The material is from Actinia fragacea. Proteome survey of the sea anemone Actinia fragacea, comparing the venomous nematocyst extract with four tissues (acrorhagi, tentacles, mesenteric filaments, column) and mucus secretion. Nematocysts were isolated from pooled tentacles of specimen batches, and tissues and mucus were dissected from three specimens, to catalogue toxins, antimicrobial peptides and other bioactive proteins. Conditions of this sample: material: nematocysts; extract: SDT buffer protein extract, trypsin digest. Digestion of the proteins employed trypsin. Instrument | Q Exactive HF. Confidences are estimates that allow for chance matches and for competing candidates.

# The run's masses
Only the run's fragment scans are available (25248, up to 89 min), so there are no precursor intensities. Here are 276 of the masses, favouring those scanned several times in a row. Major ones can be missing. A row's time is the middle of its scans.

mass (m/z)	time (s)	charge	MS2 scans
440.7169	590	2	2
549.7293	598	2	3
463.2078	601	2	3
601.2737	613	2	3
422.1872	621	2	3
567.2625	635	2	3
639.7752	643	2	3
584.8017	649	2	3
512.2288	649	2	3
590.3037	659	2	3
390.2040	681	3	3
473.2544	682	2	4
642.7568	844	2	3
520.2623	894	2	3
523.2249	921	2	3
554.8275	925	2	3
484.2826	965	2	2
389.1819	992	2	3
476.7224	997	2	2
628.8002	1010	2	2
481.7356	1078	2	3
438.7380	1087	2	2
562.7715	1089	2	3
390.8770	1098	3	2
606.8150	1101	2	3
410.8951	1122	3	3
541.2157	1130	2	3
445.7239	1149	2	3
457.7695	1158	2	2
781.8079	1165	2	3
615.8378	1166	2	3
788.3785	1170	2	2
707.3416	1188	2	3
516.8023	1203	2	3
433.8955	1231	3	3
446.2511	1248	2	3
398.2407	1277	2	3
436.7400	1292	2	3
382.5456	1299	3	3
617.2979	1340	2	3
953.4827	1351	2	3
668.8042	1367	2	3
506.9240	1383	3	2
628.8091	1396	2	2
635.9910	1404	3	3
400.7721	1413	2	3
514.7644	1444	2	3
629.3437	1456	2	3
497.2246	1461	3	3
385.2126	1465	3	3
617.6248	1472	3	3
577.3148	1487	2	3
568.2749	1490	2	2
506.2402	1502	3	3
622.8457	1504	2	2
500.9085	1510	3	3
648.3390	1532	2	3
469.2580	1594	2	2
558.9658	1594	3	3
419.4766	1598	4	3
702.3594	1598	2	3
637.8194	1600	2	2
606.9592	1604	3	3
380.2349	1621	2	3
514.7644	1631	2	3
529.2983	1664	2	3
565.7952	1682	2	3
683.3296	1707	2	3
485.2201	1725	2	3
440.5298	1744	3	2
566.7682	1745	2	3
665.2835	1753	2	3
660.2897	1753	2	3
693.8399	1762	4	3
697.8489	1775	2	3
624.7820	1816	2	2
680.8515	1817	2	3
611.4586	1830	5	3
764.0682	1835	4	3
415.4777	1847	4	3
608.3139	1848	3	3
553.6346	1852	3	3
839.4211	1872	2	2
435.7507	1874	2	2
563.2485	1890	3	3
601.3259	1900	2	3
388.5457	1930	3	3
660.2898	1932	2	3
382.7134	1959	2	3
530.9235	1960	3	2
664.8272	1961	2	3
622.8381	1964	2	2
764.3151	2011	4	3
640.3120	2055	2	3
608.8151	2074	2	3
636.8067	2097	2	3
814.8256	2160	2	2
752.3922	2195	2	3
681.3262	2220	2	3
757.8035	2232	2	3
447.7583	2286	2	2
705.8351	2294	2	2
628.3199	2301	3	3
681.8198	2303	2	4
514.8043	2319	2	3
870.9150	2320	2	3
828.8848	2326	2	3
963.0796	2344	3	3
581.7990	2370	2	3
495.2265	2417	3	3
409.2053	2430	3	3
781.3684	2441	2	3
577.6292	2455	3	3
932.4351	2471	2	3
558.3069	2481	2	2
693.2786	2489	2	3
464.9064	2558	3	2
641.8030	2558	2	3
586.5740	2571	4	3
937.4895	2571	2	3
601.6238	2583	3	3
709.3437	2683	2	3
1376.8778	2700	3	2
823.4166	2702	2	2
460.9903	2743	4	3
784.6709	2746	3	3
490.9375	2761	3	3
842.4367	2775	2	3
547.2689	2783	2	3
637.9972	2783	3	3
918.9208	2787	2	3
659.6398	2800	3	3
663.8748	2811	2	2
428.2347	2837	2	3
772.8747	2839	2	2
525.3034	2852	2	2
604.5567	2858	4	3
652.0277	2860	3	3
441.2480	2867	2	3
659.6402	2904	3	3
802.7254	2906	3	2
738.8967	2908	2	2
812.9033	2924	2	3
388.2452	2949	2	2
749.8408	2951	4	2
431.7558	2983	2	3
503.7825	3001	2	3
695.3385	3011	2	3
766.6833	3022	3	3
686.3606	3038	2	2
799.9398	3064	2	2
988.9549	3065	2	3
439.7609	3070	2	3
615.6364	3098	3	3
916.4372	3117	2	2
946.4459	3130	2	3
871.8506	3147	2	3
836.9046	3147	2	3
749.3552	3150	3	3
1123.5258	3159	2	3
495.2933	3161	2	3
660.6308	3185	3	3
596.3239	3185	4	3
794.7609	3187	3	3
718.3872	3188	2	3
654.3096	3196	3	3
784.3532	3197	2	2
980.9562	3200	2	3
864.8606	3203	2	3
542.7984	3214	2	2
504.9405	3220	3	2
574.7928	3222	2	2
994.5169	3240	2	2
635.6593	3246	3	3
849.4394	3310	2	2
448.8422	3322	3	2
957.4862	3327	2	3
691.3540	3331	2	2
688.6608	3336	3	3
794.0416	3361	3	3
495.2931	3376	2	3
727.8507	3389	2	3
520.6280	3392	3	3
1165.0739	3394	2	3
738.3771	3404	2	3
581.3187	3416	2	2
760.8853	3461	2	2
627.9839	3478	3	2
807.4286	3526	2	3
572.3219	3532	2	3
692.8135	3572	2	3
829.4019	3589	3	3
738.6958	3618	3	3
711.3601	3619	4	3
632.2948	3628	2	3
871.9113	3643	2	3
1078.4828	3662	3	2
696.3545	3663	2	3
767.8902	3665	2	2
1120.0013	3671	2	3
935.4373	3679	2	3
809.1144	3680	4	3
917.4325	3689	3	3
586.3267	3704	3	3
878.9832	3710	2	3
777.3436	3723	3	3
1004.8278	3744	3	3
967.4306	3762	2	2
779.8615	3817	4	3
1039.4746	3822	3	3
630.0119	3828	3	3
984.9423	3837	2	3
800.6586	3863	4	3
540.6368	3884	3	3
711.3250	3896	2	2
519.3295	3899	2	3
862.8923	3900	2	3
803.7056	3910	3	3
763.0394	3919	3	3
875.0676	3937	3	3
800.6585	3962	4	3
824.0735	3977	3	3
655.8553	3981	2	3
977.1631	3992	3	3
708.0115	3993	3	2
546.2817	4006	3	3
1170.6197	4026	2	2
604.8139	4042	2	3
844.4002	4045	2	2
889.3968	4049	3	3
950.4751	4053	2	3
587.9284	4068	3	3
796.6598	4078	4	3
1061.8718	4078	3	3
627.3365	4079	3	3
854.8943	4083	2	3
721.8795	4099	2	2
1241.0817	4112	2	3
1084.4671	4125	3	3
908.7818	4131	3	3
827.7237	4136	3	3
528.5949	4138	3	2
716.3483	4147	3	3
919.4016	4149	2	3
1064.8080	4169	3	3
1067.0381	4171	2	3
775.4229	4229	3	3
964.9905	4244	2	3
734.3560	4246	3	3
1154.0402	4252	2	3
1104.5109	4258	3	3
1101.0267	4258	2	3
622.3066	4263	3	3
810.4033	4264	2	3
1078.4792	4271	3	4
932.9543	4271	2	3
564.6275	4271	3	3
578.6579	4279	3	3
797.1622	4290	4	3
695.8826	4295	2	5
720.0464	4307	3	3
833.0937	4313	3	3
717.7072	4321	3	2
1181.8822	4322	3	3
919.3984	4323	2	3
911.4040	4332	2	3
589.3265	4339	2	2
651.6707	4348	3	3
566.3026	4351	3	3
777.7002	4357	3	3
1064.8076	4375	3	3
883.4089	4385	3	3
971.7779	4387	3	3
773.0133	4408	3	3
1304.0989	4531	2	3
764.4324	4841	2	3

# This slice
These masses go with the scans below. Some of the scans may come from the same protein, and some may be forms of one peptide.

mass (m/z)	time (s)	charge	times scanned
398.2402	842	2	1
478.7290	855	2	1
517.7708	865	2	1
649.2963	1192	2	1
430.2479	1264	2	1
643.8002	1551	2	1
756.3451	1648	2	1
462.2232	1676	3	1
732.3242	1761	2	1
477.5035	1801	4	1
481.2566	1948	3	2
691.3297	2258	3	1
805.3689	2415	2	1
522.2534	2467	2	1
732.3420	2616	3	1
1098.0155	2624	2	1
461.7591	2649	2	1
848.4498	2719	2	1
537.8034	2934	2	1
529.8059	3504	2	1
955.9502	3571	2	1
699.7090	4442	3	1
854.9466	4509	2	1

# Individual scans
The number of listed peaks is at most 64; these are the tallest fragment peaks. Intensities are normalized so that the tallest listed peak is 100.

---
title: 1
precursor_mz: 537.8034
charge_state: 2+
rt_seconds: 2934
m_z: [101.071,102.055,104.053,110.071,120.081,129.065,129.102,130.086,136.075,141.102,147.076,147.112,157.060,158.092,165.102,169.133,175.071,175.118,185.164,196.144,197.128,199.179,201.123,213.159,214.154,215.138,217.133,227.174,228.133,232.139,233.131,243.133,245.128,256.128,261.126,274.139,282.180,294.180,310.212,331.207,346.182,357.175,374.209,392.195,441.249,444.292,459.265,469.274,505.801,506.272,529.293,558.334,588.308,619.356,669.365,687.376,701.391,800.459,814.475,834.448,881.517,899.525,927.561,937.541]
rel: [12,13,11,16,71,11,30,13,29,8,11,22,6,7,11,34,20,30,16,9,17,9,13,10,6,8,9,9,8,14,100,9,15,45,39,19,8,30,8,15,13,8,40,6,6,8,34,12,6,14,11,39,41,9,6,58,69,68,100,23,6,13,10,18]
Peptide candidates:
- M(ox)ILLELGNR: secure, 99%
Peak assignments:
| m/z | ion |
|---|---|
| 175.118 | y(1) |
| 346.182 | y(3) |
| 459.265 | y(4) |
| 588.308 | y(5) |
| 701.391 | y(6) |
| 814.475 | y(7) |
| 927.561 | y(8) |
| 261.126 | b(2) |
| 374.209 | b(3) |
| 158.092 | y(1)-NH3 |
| 197.128 | b(2)-CH4SO |
| 310.212 | b(3)-CH4SO |
| 233.131 | a(2) |
| 505.801 | prec-CH4SO^2 |
| 102.055 | Imm-E |
| 104.053 | Imm-M |

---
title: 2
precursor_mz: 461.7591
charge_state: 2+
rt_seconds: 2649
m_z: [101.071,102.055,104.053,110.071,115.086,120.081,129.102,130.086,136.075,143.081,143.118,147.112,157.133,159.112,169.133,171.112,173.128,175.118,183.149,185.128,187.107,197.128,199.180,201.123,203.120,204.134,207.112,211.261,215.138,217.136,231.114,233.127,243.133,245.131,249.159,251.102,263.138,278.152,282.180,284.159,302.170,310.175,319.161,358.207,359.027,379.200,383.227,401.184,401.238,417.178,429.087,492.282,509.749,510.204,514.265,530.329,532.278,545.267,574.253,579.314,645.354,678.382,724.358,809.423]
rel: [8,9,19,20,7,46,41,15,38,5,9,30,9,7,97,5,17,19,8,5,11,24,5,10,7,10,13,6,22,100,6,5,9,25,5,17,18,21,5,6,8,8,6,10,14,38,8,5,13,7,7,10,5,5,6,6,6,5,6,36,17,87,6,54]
Peptide candidates:
- IMVSITMK: secure, 99%
Peak assignments:
| m/z | ion |
|---|---|
| 147.112 | y(1) |
| 278.152 | y(2) |
| 379.200 | y(3) |
| 492.282 | y(4) |
| 579.314 | y(5) |
| 678.382 | y(6) |
| 809.423 | y(7) |
| 245.131 | b(2) |
| 129.102 | y(1)-H2O |
| 130.086 | y(1)-NH3 |
| 217.136 | a(2) |
| 159.112 | VS-CO internal |
| 173.128 | SI-CO internal |
| 187.107 | VS internal |
| 197.128 | IT-H2O internal |
| 201.123 | SI internal |
| 203.120 | MV-CO internal |
| 215.138 | IT internal |
| 231.114 | MV internal |
| 284.159 | SIT-H2O internal |
| 302.170 | SIT internal |
| 401.238 | VSIT internal |
| 104.053 | Imm-M |

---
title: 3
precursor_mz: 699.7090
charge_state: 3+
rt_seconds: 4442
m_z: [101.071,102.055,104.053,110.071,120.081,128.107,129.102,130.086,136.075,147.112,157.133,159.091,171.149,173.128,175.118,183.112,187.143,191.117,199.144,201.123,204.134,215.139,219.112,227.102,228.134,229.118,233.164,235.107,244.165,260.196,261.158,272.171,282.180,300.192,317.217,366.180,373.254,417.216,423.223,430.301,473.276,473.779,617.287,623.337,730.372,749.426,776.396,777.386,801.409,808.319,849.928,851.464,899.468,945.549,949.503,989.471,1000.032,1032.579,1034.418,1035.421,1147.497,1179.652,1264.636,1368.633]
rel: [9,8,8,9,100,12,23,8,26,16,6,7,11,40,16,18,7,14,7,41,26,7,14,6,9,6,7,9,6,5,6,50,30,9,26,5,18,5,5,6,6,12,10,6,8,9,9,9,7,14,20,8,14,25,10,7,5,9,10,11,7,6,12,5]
Peptide candidates:
- VTVVFSTVFKDDDDVIIGK: secure, 99%
Peak assignments:
| m/z | ion |
|---|---|
| 147.112 | y(1) |
| 204.134 | y(2) |
| 317.217 | y(3) |
| 430.301 | y(4) |
| 989.471 | y(9) |
| 1264.636 | y(11) |
| 776.396 | y(14)^2 |
| 849.928 | y(15)^2 |
| 899.468 | y(16)^2 |
| 201.123 | b(2) |
| 300.192 | b(3) |
| 129.102 | y(1)-H2O |
| 130.086 | y(1)-NH3 |
| 183.112 | b(2)-H2O |
| 282.180 | b(3)-H2O |
| 173.128 | a(2) |
| 171.149 | VV-CO internal |
| 199.144 | VV internal |
| 235.107 | FS internal |
| 120.081 | Imm-F |
Likely interfering peptide: SYFSHDAPEIVVQSLFEK, 3+, precursor 699.35. Ions: y(3) 423.223, y(5) 623.337, b(7) 808.319, b(9) 1034.418, b(10) 1147.497

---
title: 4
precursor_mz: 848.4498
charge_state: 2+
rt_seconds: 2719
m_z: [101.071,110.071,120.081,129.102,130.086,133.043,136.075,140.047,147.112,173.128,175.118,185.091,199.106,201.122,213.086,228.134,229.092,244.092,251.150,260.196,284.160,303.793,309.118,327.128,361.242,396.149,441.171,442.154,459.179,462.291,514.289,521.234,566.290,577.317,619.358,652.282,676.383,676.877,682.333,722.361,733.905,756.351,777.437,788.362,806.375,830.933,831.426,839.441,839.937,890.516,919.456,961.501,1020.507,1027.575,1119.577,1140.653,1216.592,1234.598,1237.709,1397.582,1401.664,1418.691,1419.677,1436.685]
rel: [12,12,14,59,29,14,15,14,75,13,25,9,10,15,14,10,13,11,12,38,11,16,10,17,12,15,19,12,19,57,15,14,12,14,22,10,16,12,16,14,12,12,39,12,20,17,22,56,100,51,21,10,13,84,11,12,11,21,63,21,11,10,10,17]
Peptide candidates:
- ETNNPIHLTVDTTLK: secure, 99%
Peak assignments:
| m/z | ion |
|---|---|
| 147.112 | y(1) |
| 260.196 | y(2) |
| 361.242 | y(3) |
| 462.291 | y(4) |
| 577.317 | y(5) |
| 676.383 | y(6) |
| 777.437 | y(7) |
| 890.516 | y(8) |
| 1027.575 | y(9) |
| 514.289 | y(9)^2 |
| 1140.653 | y(10) |
| 1237.709 | y(11) |
| 619.358 | y(11)^2 |
| 459.179 | b(4) |
| 806.375 | b(7) |
| 919.456 | b(8) |
| 1020.507 | b(9) |
| 1119.577 | b(10) |
| 1234.598 | b(11) |
| 1436.685 | b(13) |
| 129.102 | y(1)-H2O |
| 130.086 | y(1)-NH3 |
| 213.086 | b(2)-H2O |
| 327.128 | b(3)-H2O |
| 441.171 | b(4)-H2O |
| 442.154 | b(4)-NH3 |
| 652.282 | b(6)-NH3 |
| 788.362 | b(7)-H2O |
| 1216.592 | b(11)-H2O |
| 1418.691 | b(13)-H2O |
| 1419.677 | b(13)-NH3 |
| 839.441 | prec-H2O^2 |
| 839.937 | prec-NH3^2 |
| 173.128 | TV-CO internal |
| 201.122 | TV internal |
| 229.092 | NN internal |
| 251.150 | IH internal |
| 110.071 | Imm-H |

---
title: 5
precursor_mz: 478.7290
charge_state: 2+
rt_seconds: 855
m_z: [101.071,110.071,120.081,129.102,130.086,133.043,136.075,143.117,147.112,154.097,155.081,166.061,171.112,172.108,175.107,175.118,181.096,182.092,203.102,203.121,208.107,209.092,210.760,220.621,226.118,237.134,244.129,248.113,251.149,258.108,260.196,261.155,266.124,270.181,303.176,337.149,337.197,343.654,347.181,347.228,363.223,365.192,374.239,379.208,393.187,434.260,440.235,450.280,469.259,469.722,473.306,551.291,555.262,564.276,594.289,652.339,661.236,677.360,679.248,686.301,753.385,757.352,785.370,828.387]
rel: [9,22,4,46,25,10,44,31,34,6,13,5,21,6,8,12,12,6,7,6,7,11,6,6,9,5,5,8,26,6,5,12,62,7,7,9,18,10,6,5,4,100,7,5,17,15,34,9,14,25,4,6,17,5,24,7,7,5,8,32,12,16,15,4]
Peptide candidates:
- QAYC(cam)SSIK: secure, 99%
Peak assignments:
| m/z | ion |
|---|---|
| 147.112 | y(1) |
| 260.196 | y(2) |
| 347.228 | y(3) |
| 434.260 | y(4) |
| 594.289 | y(5) |
| 757.352 | y(6) |
| 828.387 | y(7) |
| 129.102 | y(1)-H2O |
| 130.086 | y(1)-NH3 |
| 182.092 | b(2)-H2O |
| 679.248 | b(6)-H2O |
| 101.071 | a(1) |
| 172.108 | a(2) |
| 469.722 | prec-H2O^2 |
| 133.043 | Imm-C(cam) |
| 136.075 | Imm-Y |

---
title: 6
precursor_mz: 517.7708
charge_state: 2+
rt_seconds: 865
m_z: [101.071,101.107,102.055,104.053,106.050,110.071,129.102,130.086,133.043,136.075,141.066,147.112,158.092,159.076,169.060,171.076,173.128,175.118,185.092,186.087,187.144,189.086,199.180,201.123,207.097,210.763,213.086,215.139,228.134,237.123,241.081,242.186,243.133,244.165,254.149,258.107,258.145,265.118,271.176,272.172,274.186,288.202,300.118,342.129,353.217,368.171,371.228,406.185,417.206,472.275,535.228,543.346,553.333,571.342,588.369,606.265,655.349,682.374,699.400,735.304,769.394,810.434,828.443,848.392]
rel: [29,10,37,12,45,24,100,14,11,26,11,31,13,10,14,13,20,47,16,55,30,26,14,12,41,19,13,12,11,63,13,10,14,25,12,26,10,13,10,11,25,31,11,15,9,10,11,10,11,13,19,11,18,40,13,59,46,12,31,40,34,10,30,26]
Peptide candidates:
- KLETVQETS: secure, 99%
Peak assignments:
| m/z | ion |
|---|---|
| 106.050 | y(1) |
| 207.097 | y(2) |
| 242.186 | b(2) |
| 371.228 | b(3) |
| 472.275 | b(4) |
| 571.342 | b(5) |
| 699.400 | b(6) |
| 828.443 | b(7) |
| 189.086 | y(2)-H2O |
| 353.217 | b(3)-H2O |
| 553.333 | b(5)-H2O |
| 682.374 | b(6)-NH3 |
| 810.434 | b(7)-H2O |
| 101.107 | a(1) |
| 543.346 | a(5) |
| 101.071 | Imm-Q |
| 102.055 | Imm-E |

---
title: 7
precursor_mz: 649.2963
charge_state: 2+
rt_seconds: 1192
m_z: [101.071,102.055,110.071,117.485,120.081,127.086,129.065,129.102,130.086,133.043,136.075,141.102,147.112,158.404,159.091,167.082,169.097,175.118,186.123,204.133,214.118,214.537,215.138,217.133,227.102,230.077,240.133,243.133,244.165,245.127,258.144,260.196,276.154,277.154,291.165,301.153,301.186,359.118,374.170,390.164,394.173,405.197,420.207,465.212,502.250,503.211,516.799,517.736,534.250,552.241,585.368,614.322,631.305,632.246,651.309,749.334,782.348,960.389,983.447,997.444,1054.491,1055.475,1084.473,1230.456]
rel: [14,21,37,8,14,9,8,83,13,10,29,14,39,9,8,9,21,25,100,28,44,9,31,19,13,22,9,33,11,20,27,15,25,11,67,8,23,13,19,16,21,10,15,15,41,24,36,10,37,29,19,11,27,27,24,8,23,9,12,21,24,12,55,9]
Peptide candidates:
- NVSSQMVSAC(cam)SK: secure, 99%
Peak assignments:
| m/z | ion |
|---|---|
| 147.112 | y(1) |
| 394.173 | y(3) |
| 465.212 | y(4) |
| 552.241 | y(5) |
| 651.309 | y(6) |
| 782.348 | y(7) |
| 997.444 | y(9) |
| 1084.473 | y(10) |
| 214.118 | b(2) |
| 301.153 | b(3) |
| 129.102 | y(1)-H2O |
| 130.086 | y(1)-NH3 |
| 186.123 | a(2) |
| 240.133 | VSA-H2O internal |
| 258.144 | VSA internal |
| 101.071 | Imm-Q |
| 133.043 | Imm-C(cam) |

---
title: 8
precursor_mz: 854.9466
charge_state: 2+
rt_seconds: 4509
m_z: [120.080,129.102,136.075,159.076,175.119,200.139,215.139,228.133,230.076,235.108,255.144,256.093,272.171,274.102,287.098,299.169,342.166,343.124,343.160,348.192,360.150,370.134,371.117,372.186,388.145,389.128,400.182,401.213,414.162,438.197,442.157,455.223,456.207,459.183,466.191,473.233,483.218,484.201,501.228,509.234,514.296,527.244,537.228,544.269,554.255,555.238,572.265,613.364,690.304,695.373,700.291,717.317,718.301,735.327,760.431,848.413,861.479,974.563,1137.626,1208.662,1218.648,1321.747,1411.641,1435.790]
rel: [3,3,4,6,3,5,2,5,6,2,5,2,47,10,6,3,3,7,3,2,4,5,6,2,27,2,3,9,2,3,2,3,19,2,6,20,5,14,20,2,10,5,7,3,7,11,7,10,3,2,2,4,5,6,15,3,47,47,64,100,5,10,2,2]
Peptide candidates:
- TGDNIAYITFVLEPR: secure, 99%
Peak assignments:
| m/z | ion |
|---|---|
| 175.119 | y(1) |
| 272.171 | y(2) |
| 401.213 | y(3) |
| 514.296 | y(4) |
| 613.364 | y(5) |
| 760.431 | y(6) |
| 861.479 | y(7) |
| 974.563 | y(8) |
| 1137.626 | y(9) |
| 1208.662 | y(10) |
| 1321.747 | y(11) |
| 1435.790 | y(12) |
| 159.076 | b(2) |
| 274.102 | b(3) |
| 388.145 | b(4) |
| 501.228 | b(5) |
| 572.265 | b(6) |
| 735.327 | b(7) |
| 848.413 | b(8) |
| 255.144 | y(2)-NH3 |
| 256.093 | b(3)-H2O |
| 370.134 | b(4)-H2O |
| 371.117 | b(4)-NH3 |
| 483.218 | b(5)-H2O |
| 484.201 | b(5)-NH3 |
| 554.255 | b(6)-H2O |
| 555.238 | b(6)-NH3 |
| 717.317 | b(7)-H2O |
| 718.301 | b(7)-NH3 |
| 360.150 | a(4) |
| 473.233 | a(5) |
| 544.269 | a(6) |
| 200.139 | NI-CO internal |
| 215.139 | IT internal |
| 228.133 | NI internal |
| 230.076 | DN internal |
| 235.108 | AY internal |
| 287.098 | GDN internal |
| 299.169 | NIA internal |
| 343.160 | DNI internal |
| 348.192 | IAY internal |
| 400.182 | GDNI internal |
| 120.080 | Imm-F |
| 136.075 | Imm-Y |

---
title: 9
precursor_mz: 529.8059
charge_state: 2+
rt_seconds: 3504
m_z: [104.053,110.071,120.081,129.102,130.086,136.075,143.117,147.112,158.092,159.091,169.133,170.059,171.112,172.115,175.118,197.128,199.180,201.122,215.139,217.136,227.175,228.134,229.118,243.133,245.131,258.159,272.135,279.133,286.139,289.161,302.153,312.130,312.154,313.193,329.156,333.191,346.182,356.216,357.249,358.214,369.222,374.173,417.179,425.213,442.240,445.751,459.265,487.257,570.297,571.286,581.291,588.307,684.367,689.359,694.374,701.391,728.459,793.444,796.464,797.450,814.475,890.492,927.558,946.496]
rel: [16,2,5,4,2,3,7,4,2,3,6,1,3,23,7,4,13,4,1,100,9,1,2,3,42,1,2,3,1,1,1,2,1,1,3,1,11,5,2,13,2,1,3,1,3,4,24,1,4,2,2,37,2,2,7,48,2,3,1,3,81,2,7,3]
Against scan 1, the neutral mass is about 16.00 Da lighter. Recurring here: that scan's y(1), y(3), y(4), y(5), y(6), y(7) and y(8). Shifted by that mass: that scan's b(2) to 245.131, b(3) to 358.214.
Peptide candidates:
- MILLELGNR: secure, 99%
Peak assignments:
| m/z | ion |
|---|---|
| 175.118 | y(1) |
| 289.161 | y(2) |
| 346.182 | y(3) |
| 459.265 | y(4) |
| 588.307 | y(5) |
| 701.391 | y(6) |
| 814.475 | y(7) |
| 927.558 | y(8) |
| 245.131 | b(2) |
| 358.214 | b(3) |
| 158.092 | y(1)-NH3 |
| 272.135 | y(2)-NH3 |
| 329.156 | y(3)-NH3 |
| 442.240 | y(4)-NH3 |
| 570.297 | y(5)-H2O |
| 571.286 | y(5)-NH3 |
| 684.367 | y(6)-NH3 |
| 796.464 | y(7)-H2O |
| 797.450 | y(7)-NH3 |
| 217.136 | a(2) |
| 143.117 | LG-CO internal |
| 171.112 | LG internal |
| 199.180 | IL-CO internal |
| 215.139 | LE-CO internal |
| 227.175 | IL internal |
| 243.133 | LE internal |
| 356.216 | LLE internal |
| 104.053 | Imm-M |

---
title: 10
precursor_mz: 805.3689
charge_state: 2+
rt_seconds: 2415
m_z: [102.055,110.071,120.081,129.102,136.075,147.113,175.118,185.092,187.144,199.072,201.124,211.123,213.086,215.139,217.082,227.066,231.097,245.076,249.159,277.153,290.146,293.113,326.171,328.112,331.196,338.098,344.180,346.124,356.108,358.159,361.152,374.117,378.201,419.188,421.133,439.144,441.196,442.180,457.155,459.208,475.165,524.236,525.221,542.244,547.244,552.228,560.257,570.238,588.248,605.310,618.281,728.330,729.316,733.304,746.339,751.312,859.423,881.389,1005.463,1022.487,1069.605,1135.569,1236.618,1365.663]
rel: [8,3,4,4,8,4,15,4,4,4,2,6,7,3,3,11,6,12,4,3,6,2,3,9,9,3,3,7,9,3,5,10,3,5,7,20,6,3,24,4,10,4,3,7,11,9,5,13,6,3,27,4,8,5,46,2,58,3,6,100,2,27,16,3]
Peptide candidates:
- EDETLYIQAQEDR: secure, 99%
Peak assignments:
| m/z | ion |
|---|---|
| 175.118 | y(1) |
| 290.146 | y(2) |
| 419.188 | y(3) |
| 547.244 | y(4) |
| 618.281 | y(5) |
| 746.339 | y(6) |
| 859.423 | y(7) |
| 1022.487 | y(8) |
| 1135.569 | y(9) |
| 1236.618 | y(10) |
| 1365.663 | y(11) |
| 245.076 | b(2) |
| 374.117 | b(3) |
| 475.165 | b(4) |
| 588.248 | b(5) |
| 751.312 | b(6) |
| 728.330 | y(6)-H2O |
| 729.316 | y(6)-NH3 |
| 1005.463 | y(8)-NH3 |
| 227.066 | b(2)-H2O |
| 356.108 | b(3)-H2O |
| 457.155 | b(4)-H2O |
| 570.238 | b(5)-H2O |
| 733.304 | b(6)-H2O |
| 102.055 | a(1) |
| 217.082 | a(2) |
| 346.124 | a(3) |
| 560.257 | a(5) |
| 187.144 | TL-CO internal |
| 213.086 | ET-H2O internal |
| 215.139 | TL internal |
| 231.097 | ET internal |
| 249.159 | LY-CO internal |
| 277.153 | LY internal |
| 326.171 | ETL-H2O internal |
| 344.180 | ETL internal |
| 378.201 | TLY internal |
| 459.208 | DETL internal |
| 136.075 | Imm-Y |

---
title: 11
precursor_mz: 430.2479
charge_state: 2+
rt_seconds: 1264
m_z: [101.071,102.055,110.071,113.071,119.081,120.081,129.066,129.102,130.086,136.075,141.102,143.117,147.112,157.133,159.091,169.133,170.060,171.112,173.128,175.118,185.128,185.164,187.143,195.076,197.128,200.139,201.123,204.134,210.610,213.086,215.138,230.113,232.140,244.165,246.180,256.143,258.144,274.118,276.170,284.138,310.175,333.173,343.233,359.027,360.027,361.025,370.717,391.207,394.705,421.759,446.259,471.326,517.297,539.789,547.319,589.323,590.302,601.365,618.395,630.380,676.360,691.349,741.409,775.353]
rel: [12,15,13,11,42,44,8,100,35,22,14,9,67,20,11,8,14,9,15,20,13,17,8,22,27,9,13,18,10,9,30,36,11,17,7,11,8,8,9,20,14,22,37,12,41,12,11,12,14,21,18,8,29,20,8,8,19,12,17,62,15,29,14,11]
Peptide candidates:
- TQLALGEK: secure, 99%
Peak assignments:
| m/z | ion |
|---|---|
| 147.112 | y(1) |
| 333.173 | y(3) |
| 446.259 | y(4) |
| 517.297 | y(5) |
| 630.380 | y(6) |
| 230.113 | b(2) |
| 129.102 | y(1)-H2O |
| 130.086 | y(1)-NH3 |
| 258.144 | y(2)-H2O |
| 741.409 | y(7)-NH3 |
| 370.717 | y(7)-H2O^2 |
| 213.086 | b(2)-NH3 |
| 101.071 | Imm-Q |
| 102.055 | Imm-E |

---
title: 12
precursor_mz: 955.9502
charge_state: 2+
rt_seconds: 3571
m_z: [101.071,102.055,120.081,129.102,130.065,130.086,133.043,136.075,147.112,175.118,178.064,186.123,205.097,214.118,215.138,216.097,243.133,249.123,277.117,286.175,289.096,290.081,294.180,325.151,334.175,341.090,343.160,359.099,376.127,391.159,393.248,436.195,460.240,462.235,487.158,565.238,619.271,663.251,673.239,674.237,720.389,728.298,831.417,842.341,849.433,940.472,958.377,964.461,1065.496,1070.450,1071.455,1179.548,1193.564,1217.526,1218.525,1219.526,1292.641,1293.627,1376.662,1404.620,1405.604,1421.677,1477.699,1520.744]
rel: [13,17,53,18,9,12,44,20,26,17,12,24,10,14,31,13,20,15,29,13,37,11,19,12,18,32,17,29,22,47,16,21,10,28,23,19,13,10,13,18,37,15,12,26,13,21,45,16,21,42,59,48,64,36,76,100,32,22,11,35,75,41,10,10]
Peptide candidates:
- FENVELNTDEPTEVFK: secure, 99%
Peak assignments:
| m/z | ion |
|---|---|
| 147.112 | y(1) |
| 294.180 | y(2) |
| 393.248 | y(3) |
| 720.389 | y(6) |
| 849.433 | y(7) |
| 964.461 | y(8) |
| 1179.548 | y(10) |
| 1292.641 | y(11) |
| 1421.677 | y(12) |
| 1520.744 | y(13) |
| 277.117 | b(2) |
| 391.159 | b(3) |
| 619.271 | b(5) |
| 129.102 | y(1)-H2O |
| 130.086 | y(1)-NH3 |
| 831.417 | y(7)-H2O |
| 249.123 | a(2) |
| 325.151 | ENV-H2O internal |
| 343.160 | ENV internal |
| 102.055 | Imm-E |
| 120.081 | Imm-F |
Likely interfering peptide: ESC(cam)QWFLDNYETC(cam)R, 2+, precursor 954.38. Ions: y(1) 175.118, y(3) 436.195, y(4) 565.238, y(5) 728.298, y(6) 842.341, y(8) 1070.450, y(9) 1217.526

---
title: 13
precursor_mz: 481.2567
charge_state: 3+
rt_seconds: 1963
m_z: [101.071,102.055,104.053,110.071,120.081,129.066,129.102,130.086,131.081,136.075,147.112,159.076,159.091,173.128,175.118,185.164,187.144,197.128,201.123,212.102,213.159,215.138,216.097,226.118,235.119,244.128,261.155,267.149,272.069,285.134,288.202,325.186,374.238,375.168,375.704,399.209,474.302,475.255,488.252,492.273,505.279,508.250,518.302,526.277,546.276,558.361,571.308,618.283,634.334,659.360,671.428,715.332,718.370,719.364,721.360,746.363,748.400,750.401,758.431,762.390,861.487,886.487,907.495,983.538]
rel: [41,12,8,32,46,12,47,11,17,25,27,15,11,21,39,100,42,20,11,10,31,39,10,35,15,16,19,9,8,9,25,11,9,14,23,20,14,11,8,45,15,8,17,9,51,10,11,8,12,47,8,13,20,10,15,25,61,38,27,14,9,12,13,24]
Peptide candidates:
- ASQTAPQVLFSHR: secure, 99%
Peak assignments:
| m/z | ion |
|---|---|
| 175.118 | y(1) |
| 399.209 | y(3) |
| 546.276 | y(4) |
| 659.360 | y(5) |
| 758.431 | y(6) |
| 886.487 | y(7) |
| 983.538 | y(8) |
| 492.273 | y(8)^2 |
| 159.076 | b(2) |
| 131.081 | a(2) |
| 475.255 | prec-H2O^3 |
| 325.186 | PQV internal |
| 101.071 | Imm-Q |
| 110.071 | Imm-H |
| 120.081 | Imm-F |
Likely interfering peptide: VLSGVMINK, 2+, precursor 480.78. Ions: y(1) 147.112, b(2) 213.159, y(2) 261.155, y(3) 374.238, y(4) 505.279, y(7) 748.400, y(8) 861.487

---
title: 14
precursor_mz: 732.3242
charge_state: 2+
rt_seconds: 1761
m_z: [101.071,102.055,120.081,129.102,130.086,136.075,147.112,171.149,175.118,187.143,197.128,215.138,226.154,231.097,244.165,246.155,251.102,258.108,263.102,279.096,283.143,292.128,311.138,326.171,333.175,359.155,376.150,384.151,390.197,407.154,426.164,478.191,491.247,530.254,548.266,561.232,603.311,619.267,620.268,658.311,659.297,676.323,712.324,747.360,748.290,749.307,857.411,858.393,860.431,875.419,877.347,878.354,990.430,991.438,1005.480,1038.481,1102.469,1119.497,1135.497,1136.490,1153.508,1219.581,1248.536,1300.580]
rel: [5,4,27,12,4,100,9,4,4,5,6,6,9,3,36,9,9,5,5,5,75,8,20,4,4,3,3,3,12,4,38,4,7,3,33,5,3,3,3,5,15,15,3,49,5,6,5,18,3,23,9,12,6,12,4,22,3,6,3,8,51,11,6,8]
Peptide candidates:
- YFDYQAQGTGGEK: secure, 99%
Peak assignments:
| m/z | ion |
|---|---|
| 147.112 | y(1) |
| 333.175 | y(3) |
| 390.197 | y(4) |
| 491.247 | y(5) |
| 548.266 | y(6) |
| 676.323 | y(7) |
| 747.360 | y(8) |
| 875.419 | y(9) |
| 1038.481 | y(10) |
| 1153.508 | y(11) |
| 1300.580 | y(12) |
| 311.138 | b(2) |
| 426.164 | b(3) |
| 129.102 | y(1)-H2O |
| 130.086 | y(1)-NH3 |
| 530.254 | y(6)-H2O |
| 658.311 | y(7)-H2O |
| 659.297 | y(7)-NH3 |
| 857.411 | y(9)-H2O |
| 858.393 | y(9)-NH3 |
| 1135.497 | y(11)-H2O |
| 1136.490 | y(11)-NH3 |
| 283.143 | a(2) |
| 251.102 | DY-CO internal |
| 263.102 | FD internal |
| 279.096 | DY internal |
| 292.128 | YQ internal |
| 407.154 | DYQ internal |
| 478.191 | DYQA internal |
| 101.071 | Imm-Q |
| 102.055 | Imm-E |
| 120.081 | Imm-F |
| 136.075 | Imm-Y |

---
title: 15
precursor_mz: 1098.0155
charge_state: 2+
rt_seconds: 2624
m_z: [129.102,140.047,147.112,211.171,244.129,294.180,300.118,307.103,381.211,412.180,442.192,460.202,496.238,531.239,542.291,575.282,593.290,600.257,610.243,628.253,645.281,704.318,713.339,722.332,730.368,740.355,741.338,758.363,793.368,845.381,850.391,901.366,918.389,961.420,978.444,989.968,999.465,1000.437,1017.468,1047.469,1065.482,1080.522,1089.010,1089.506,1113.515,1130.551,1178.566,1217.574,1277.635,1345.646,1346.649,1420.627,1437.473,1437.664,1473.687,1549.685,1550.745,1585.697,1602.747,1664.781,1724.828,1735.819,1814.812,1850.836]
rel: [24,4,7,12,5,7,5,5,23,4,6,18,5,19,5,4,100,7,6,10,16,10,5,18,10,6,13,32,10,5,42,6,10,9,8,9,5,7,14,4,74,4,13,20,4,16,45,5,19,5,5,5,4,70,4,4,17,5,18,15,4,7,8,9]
Peptide candidates:
- TDKDANIC(cam)VISQGAEPDSFK: favoured, 75%
- another sequence or form: outside chance, 25%
Peak assignments:
| m/z | ion |
|---|---|
| 147.112 | y(1) |
| 294.180 | y(2) |
| 381.211 | y(3) |
| 496.238 | y(4) |
| 593.290 | y(5) |
| 722.332 | y(6) |
| 793.368 | y(7) |
| 850.391 | y(8) |
| 978.444 | y(9) |
| 1065.482 | y(10) |
| 1178.566 | y(11) |
| 1277.635 | y(12) |
| 1437.664 | y(13) |
| 1550.745 | y(14) |
| 1664.781 | y(15) |
| 1735.819 | y(16) |
| 1850.836 | y(17) |
| 989.968 | y(18)^2 |
| 460.202 | b(4) |
| 531.239 | b(5) |
| 645.281 | b(6) |
| 758.363 | b(7) |
| 918.389 | b(8) |
| 1017.468 | b(9) |
| 1130.551 | b(10) |
| 1217.574 | b(11) |
| 1345.646 | b(12) |
| 1473.687 | b(14) |
| 1602.747 | b(15) |
| 1814.812 | b(17) |
| 129.102 | y(1)-H2O |
| 575.282 | y(5)-H2O |
| 704.318 | y(6)-H2O |
| 961.420 | y(9)-NH3 |
| 1047.469 | y(10)-H2O |
| 1420.627 | y(13)-NH3 |
| 442.192 | b(4)-H2O |
| 628.253 | b(6)-NH3 |
| 740.355 | b(7)-H2O |
| 741.338 | b(7)-NH3 |
| 901.366 | b(8)-NH3 |
| 1000.437 | b(9)-NH3 |
| 1113.515 | b(10)-NH3 |
| 1585.697 | b(15)-NH3 |
| 730.368 | a(7) |
| 1089.010 | prec-H2O^2 |
| 1089.506 | prec-NH3^2 |
| 244.129 | DK internal |
| 300.118 | PDS internal |
| 1346.649 | b(12)+i |

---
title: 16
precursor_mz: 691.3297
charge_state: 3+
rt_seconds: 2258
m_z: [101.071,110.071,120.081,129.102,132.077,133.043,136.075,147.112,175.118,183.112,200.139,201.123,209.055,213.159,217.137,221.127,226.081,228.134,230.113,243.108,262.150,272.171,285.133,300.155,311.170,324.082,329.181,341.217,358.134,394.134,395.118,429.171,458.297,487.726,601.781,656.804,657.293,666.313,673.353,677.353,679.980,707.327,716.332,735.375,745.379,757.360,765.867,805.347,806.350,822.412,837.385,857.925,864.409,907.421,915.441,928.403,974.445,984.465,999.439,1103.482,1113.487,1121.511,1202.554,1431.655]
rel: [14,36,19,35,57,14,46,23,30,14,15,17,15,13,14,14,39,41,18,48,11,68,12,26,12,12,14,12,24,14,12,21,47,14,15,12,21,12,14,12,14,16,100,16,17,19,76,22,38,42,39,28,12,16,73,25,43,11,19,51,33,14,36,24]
Peptide candidates:
- NQDALVTQVEHC(cam)NSTISR: secure, 99%
Peak assignments:
| m/z | ion |
|---|---|
| 175.118 | y(1) |
| 262.150 | y(2) |
| 677.353 | y(6) |
| 837.385 | y(7) |
| 974.445 | y(8) |
| 487.726 | y(8)^2 |
| 1103.482 | y(9) |
| 1202.554 | y(10) |
| 601.781 | y(10)^2 |
| 1431.655 | y(12) |
| 716.332 | y(12)^2 |
| 765.867 | y(13)^2 |
| 822.412 | y(14)^2 |
| 857.925 | y(15)^2 |
| 915.441 | y(16)^2 |
| 243.108 | b(2) |
| 358.134 | b(3) |
| 429.171 | b(4) |
| 656.804 | y(11)-H2O^2 |
| 657.293 | y(11)-NH3^2 |
| 707.327 | y(12)-H2O^2 |
| 757.360 | y(13)-NH3^2 |
| 226.081 | b(2)-NH3 |
| 183.112 | VT-H2O internal |
| 200.139 | QV-CO internal |
| 201.123 | VT internal |
| 213.159 | LV internal |
| 228.134 | QV internal |
| 230.113 | TQ internal |
| 300.155 | DAL internal |
| 311.170 | VTQ-H2O internal |
| 329.181 | VTQ internal |
| 101.071 | Imm-Q |
| 110.071 | Imm-H |
| 133.043 | Imm-C(cam) |

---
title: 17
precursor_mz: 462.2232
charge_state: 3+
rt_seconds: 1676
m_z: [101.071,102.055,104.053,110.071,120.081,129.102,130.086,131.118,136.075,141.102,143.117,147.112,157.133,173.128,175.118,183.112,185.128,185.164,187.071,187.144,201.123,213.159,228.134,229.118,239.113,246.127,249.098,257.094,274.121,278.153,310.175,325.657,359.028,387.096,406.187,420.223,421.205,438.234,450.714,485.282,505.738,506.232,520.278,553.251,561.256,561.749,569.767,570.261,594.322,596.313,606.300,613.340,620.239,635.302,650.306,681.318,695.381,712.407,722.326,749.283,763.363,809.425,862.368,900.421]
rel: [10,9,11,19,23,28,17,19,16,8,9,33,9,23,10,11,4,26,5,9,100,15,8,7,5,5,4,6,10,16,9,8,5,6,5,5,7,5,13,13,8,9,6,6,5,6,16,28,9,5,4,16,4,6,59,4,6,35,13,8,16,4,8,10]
Peptide candidates:
- DLQQHGADELMK: secure, 99%
Peak assignments:
| m/z | ion |
|---|---|
| 147.112 | y(1) |
| 278.153 | y(2) |
| 520.278 | y(4) |
| 635.302 | y(5) |
| 763.363 | y(7) |
| 900.421 | y(8) |
| 450.714 | y(8)^2 |
| 229.118 | b(2) |
| 129.102 | y(1)-H2O |
| 130.086 | y(1)-NH3 |
| 505.738 | y(9)-H2O^2 |
| 506.232 | y(9)-NH3^2 |
| 569.767 | y(10)-H2O^2 |
| 570.261 | y(10)-NH3^2 |
| 201.123 | a(2) |
| 101.071 | Imm-Q |
| 102.055 | Imm-E |
| 104.053 | Imm-M |
| 110.071 | Imm-H |

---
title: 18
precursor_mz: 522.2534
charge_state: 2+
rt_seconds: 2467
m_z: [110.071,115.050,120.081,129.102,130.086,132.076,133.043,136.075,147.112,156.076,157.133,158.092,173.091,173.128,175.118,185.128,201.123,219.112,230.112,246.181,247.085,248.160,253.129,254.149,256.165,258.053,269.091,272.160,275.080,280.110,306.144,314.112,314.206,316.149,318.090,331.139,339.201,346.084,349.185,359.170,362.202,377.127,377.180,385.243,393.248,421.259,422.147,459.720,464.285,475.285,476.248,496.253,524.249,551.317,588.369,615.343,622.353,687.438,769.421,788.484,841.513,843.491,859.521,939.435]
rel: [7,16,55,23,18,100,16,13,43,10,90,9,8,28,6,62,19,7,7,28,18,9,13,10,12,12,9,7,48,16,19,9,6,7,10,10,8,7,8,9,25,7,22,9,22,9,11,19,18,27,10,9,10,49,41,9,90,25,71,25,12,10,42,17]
Peptide candidates:
- NC(cam)FASAFVK: secure, 99%
Peak assignments:
| m/z | ion |
|---|---|
| 147.112 | y(1) |
| 246.181 | y(2) |
| 393.248 | y(3) |
| 464.285 | y(4) |
| 551.317 | y(5) |
| 622.353 | y(6) |
| 769.421 | y(7) |
| 275.080 | b(2) |
| 422.147 | b(3) |
| 129.102 | y(1)-H2O |
| 130.086 | y(1)-NH3 |
| 258.053 | b(2)-NH3 |
| 247.085 | a(2) |
| 230.112 | ASA internal |
| 306.144 | FAS internal |
| 377.180 | FASA internal |
| 120.081 | Imm-F |
| 133.043 | Imm-C(cam) |

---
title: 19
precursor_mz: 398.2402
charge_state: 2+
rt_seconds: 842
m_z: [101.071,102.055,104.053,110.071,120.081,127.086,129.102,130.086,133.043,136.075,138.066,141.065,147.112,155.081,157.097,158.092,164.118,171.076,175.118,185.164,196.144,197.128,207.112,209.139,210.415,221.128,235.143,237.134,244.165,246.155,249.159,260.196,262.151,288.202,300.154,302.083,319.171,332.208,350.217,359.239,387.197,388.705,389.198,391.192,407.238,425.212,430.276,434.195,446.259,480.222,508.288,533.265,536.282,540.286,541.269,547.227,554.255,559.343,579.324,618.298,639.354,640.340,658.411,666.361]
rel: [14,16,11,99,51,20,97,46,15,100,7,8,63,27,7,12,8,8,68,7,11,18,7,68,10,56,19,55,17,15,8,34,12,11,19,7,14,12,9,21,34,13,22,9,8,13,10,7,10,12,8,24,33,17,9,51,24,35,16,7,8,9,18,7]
Peptide candidates:
- HVLEGLK: secure, 99%
Peak assignments:
| m/z | ion |
|---|---|
| 147.112 | y(1) |
| 260.196 | y(2) |
| 446.259 | y(4) |
| 559.343 | y(5) |
| 658.411 | y(6) |
| 237.134 | b(2) |
| 350.217 | b(3) |
| 536.282 | b(5) |
| 129.102 | y(1)-H2O |
| 130.086 | y(1)-NH3 |
| 332.208 | b(3)-H2O |
| 209.139 | a(2) |
| 508.288 | a(5) |
| 300.154 | LEG internal |
| 102.055 | Imm-E |
| 110.071 | Imm-H |

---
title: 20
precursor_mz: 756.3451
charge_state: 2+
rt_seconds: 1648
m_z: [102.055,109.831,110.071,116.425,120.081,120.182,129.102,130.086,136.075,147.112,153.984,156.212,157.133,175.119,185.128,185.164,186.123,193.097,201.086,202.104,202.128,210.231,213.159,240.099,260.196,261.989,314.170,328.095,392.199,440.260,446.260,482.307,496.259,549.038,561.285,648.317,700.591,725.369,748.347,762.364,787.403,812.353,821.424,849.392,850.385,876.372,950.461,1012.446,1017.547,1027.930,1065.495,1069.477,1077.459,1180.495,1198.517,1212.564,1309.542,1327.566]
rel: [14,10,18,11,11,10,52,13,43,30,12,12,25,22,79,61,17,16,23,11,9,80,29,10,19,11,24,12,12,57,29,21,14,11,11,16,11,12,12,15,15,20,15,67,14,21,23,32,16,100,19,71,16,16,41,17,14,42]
Peptide candidates:
- LAEEGYSNSDGELK: secure, 99%
Peak assignments:
| m/z | ion |
|---|---|
| 147.112 | y(1) |
| 260.196 | y(2) |
| 446.260 | y(4) |
| 561.285 | y(5) |
| 648.317 | y(6) |
| 762.364 | y(7) |
| 849.392 | y(8) |
| 1012.446 | y(9) |
| 1069.477 | y(10) |
| 1198.517 | y(11) |
| 1327.566 | y(12) |
| 185.128 | b(2) |
| 314.170 | b(3) |
| 129.102 | y(1)-H2O |
| 130.086 | y(1)-NH3 |
| 1180.495 | y(11)-H2O |
| 1309.542 | y(12)-H2O |
| 157.133 | a(2) |
| 201.086 | AE internal |
| 102.055 | Imm-E |
| 136.075 | Imm-Y |

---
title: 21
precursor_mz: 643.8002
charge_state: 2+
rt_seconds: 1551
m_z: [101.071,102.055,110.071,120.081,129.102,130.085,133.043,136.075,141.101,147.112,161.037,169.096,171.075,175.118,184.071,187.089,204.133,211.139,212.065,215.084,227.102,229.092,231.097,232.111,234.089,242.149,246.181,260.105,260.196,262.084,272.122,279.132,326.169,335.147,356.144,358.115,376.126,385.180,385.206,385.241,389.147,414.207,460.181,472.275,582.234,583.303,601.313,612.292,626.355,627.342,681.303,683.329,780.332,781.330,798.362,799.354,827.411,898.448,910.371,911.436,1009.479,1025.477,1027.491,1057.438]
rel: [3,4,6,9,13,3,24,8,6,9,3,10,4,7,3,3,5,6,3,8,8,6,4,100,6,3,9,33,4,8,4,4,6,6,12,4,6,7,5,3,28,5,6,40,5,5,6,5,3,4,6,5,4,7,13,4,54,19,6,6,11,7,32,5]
Peptide candidates:
- C(cam)VEAPEEPEVK: secure, 99%
Peak assignments:
| m/z | ion |
|---|---|
| 147.112 | y(1) |
| 246.181 | y(2) |
| 472.275 | y(4) |
| 601.313 | y(5) |
| 827.411 | y(7) |
| 414.207 | y(7)^2 |
| 898.448 | y(8) |
| 1027.491 | y(9) |
| 260.105 | b(2) |
| 389.147 | b(3) |
| 460.181 | b(4) |
| 129.102 | y(1)-H2O |
| 130.085 | y(1)-NH3 |
| 583.303 | y(5)-H2O |
| 1009.479 | y(9)-H2O |
| 133.043 | a(1) |
| 232.111 | a(2) |
| 141.101 | AP-CO internal |
| 169.096 | AP internal |
| 227.102 | PE internal |
| 326.169 | PEV internal |
| 356.144 | PEE internal |
| 582.234 | PEEPE internal |
| 681.303 | PEEPEV internal |
| 102.055 | Imm-E |

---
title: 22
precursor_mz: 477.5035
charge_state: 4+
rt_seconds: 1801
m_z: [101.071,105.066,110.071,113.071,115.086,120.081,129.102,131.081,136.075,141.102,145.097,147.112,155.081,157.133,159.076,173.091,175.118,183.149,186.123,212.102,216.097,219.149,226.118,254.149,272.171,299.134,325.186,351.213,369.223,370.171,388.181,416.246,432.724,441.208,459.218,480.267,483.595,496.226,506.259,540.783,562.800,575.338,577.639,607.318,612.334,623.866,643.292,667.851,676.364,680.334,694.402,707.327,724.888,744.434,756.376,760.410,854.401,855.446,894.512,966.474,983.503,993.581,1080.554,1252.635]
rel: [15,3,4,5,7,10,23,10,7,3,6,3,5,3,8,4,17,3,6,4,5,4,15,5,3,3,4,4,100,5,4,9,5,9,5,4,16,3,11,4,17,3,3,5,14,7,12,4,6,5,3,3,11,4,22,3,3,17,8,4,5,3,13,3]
Relative to scan 13, this peptide measures about 465.24 Da heavier. Shared peaks include scan 13's b(2) and y(1). Shifted by that mass, divided by the ion's charge: scan 13's y(8)^2 to 724.888 (y(12)^2 here).
Peptide candidates:
- ASQTAPQVLFSHRDPPR: secure, 99%
Peak assignments:
| m/z | ion |
|---|---|
| 175.118 | y(1) |
| 272.171 | y(2) |
| 369.223 | y(3) |
| 432.724 | y(7)^2 |
| 506.259 | y(8)^2 |
| 562.800 | y(9)^2 |
| 612.334 | y(10)^2 |
| 676.364 | y(11)^2 |
| 724.888 | y(12)^2 |
| 483.595 | y(12)^3 |
| 760.410 | y(13)^2 |
| 159.076 | b(2) |
| 388.181 | b(4) |
| 459.218 | b(5) |
| 351.213 | y(3)-H2O |
| 667.851 | y(11)-NH3^2 |
| 370.171 | b(4)-H2O |
| 441.208 | b(5)-H2O |
| 131.081 | a(2) |
| 145.097 | TA-CO internal |
| 155.081 | TA-H2O internal |
| 173.091 | TA internal |
| 216.097 | SQ internal |
| 226.118 | PQ internal |
| 325.186 | PQV internal |
| 496.226 | SHRD internal |
| 101.071 | Imm-Q |
| 110.071 | Imm-H |
| 120.081 | Imm-F |

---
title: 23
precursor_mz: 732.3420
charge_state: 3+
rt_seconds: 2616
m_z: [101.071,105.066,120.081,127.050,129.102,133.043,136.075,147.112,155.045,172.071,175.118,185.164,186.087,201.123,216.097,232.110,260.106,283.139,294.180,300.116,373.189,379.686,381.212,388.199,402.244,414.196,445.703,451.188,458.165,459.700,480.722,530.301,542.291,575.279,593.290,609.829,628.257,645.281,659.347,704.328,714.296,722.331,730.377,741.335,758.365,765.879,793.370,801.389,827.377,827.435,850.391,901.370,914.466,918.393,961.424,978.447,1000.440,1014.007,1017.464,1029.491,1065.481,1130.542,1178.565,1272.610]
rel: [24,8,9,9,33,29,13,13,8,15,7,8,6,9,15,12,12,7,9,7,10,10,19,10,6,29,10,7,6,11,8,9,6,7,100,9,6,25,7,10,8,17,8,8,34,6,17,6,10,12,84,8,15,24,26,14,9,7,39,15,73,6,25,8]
Peptide candidates:
- TDKDANIC(cam)VISQGAEPDSFK: favoured, 75%
- another sequence or form: outside chance, 25%
Peak assignments:
| m/z | ion |
|---|---|
| 147.112 | y(1) |
| 294.180 | y(2) |
| 381.212 | y(3) |
| 593.290 | y(5) |
| 722.331 | y(6) |
| 793.370 | y(7) |
| 850.391 | y(8) |
| 978.447 | y(9) |
| 1065.481 | y(10) |
| 1178.565 | y(11) |
| 645.281 | b(6) |
| 758.365 | b(7) |
| 379.686 | b(7)^2 |
| 918.393 | b(8) |
| 459.700 | b(8)^2 |
| 1017.464 | b(9) |
| 1130.542 | b(10) |
| 129.102 | y(1)-H2O |
| 575.279 | y(5)-H2O |
| 704.328 | y(6)-H2O |
| 961.424 | y(9)-NH3 |
| 480.722 | y(9)-H2O^2 |
| 628.257 | b(6)-NH3 |
| 741.335 | b(7)-NH3 |
| 901.370 | b(8)-NH3 |
| 451.188 | b(8)-NH3^2 |
| 1000.440 | b(9)-NH3 |
| 186.087 | AN internal |
| 201.123 | IS internal |
| 216.097 | SQ internal |
| 232.110 | C(cam)V-CO internal |
| 260.106 | C(cam)V internal |
| 300.116 | PDS internal |
| 373.189 | IC(cam)V internal |
| 414.196 | DANI internal |
| 101.071 | Imm-Q |
| 120.081 | Imm-F |
| 133.043 | Imm-C(cam) |

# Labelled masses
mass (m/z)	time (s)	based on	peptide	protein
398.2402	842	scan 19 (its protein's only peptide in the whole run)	HVLEGLK	NFX1-type zinc finger-containing protein 1-like (A0A6P8IBV1) (rests on one peptide)
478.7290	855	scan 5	QAYC(cam)SSIK	Protein PRY1-like (A0A6P8I867)
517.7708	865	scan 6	KLETVQETS	Ubiquitin carboxyl-terminal hydrolase (A0A6P8HA51)
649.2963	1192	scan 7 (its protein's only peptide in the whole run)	NVSSQMVSAC(cam)SK	Vacuolar protein sorting-associated protein 8 homolog (A0A6P8HD26) (rests on one peptide)
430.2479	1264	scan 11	TQLALGEK	Eukaryotic translation initiation factor 3 subunit F (A0A6P8IJ43)
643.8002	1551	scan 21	C(cam)VEAPEEPEVK	Ubiquitin carboxyl-terminal hydrolase (A0A6P8HA51)
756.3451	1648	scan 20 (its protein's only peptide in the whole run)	LAEEGYSNSDGELK	Insulin-like growth factor 2 mRNA-binding protein 2 isoform X1 (A0A6P8IJ46) (rests on one peptide)
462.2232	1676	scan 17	DLQQHGADELMK	Arp2/3 complex 34 kDa subunit (A0A6P8J5R1)
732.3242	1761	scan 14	YFDYQAQGTGGEK	Arp2/3 complex 34 kDa subunit (A0A6P8J5R1)
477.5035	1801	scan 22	ASQTAPQVLFSHRDPPR	Arp2/3 complex 34 kDa subunit (A0A6P8J5R1)
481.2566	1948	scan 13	ASQTAPQVLFSHR	Arp2/3 complex 34 kDa subunit (A0A6P8J5R1)
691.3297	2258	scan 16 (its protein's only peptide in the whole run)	NQDALVTQVEHC(cam)NSTISR	E3 ubiquitin-protein ligase TRAF7-like (A0A6P8ICK8) (rests on one peptide)
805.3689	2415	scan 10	EDETLYIQAQEDR	Arp2/3 complex 34 kDa subunit (A0A6P8J5R1)
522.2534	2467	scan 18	NC(cam)FASAFVK	Arp2/3 complex 34 kDa subunit (A0A6P8J5R1)
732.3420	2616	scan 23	TDKDANIC(cam)VISQGAEPDSFK (uncertain)	-
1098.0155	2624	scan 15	TDKDANIC(cam)VISQGAEPDSFK (uncertain)	-
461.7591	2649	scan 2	IMVSITMK	Arp2/3 complex 34 kDa subunit (A0A6P8J5R1)
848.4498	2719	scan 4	ETNNPIHLTVDTTLK	Eukaryotic translation initiation factor 3 subunit F (A0A6P8IJ43)
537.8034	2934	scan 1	M(ox)ILLELGNR	Arp2/3 complex 34 kDa subunit (A0A6P8J5R1)
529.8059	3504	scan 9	MILLELGNR	Arp2/3 complex 34 kDa subunit (A0A6P8J5R1)
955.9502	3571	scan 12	FENVELNTDEPTEVFK	Ubiquitin carboxyl-terminal hydrolase (A0A6P8HA51)
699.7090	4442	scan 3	VTVVFSTVFKDDDDVIIGK	Arp2/3 complex 34 kDa subunit (A0A6P8J5R1)
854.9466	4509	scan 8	TGDNIAYITFVLEPR	Arp2/3 complex 34 kDa subunit (A0A6P8J5R1)

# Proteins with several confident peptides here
- Scans 1, 2, 3, 8, 9, 10, 13, 14, 17, 18 and 22: 10 peptides of Arp2/3 complex 34 kDa subunit (LOC116308718, A0A6P8J5R1, Actinia tenebrosa). These scans cover residues 1-9, 51-58, 62-73, 117-138, 146-177, 189-205 and 214-228 of its 297 residues.
- Scans 4 and 11: 2 peptides of Eukaryotic translation initiation factor 3 subunit F (LOC116301758, A0A6P8IJ43, Actinia tenebrosa). These scans cover residues 110-124 and 263-270 of its 275 residues.
- Scans 6, 12 and 21: 3 peptides of Ubiquitin carboxyl-terminal hydrolase (LOC116289644, A0A6P8HA51, Actinia tenebrosa). These scans cover residues 15-30, 251-261 and 492-500 of its 500 residues.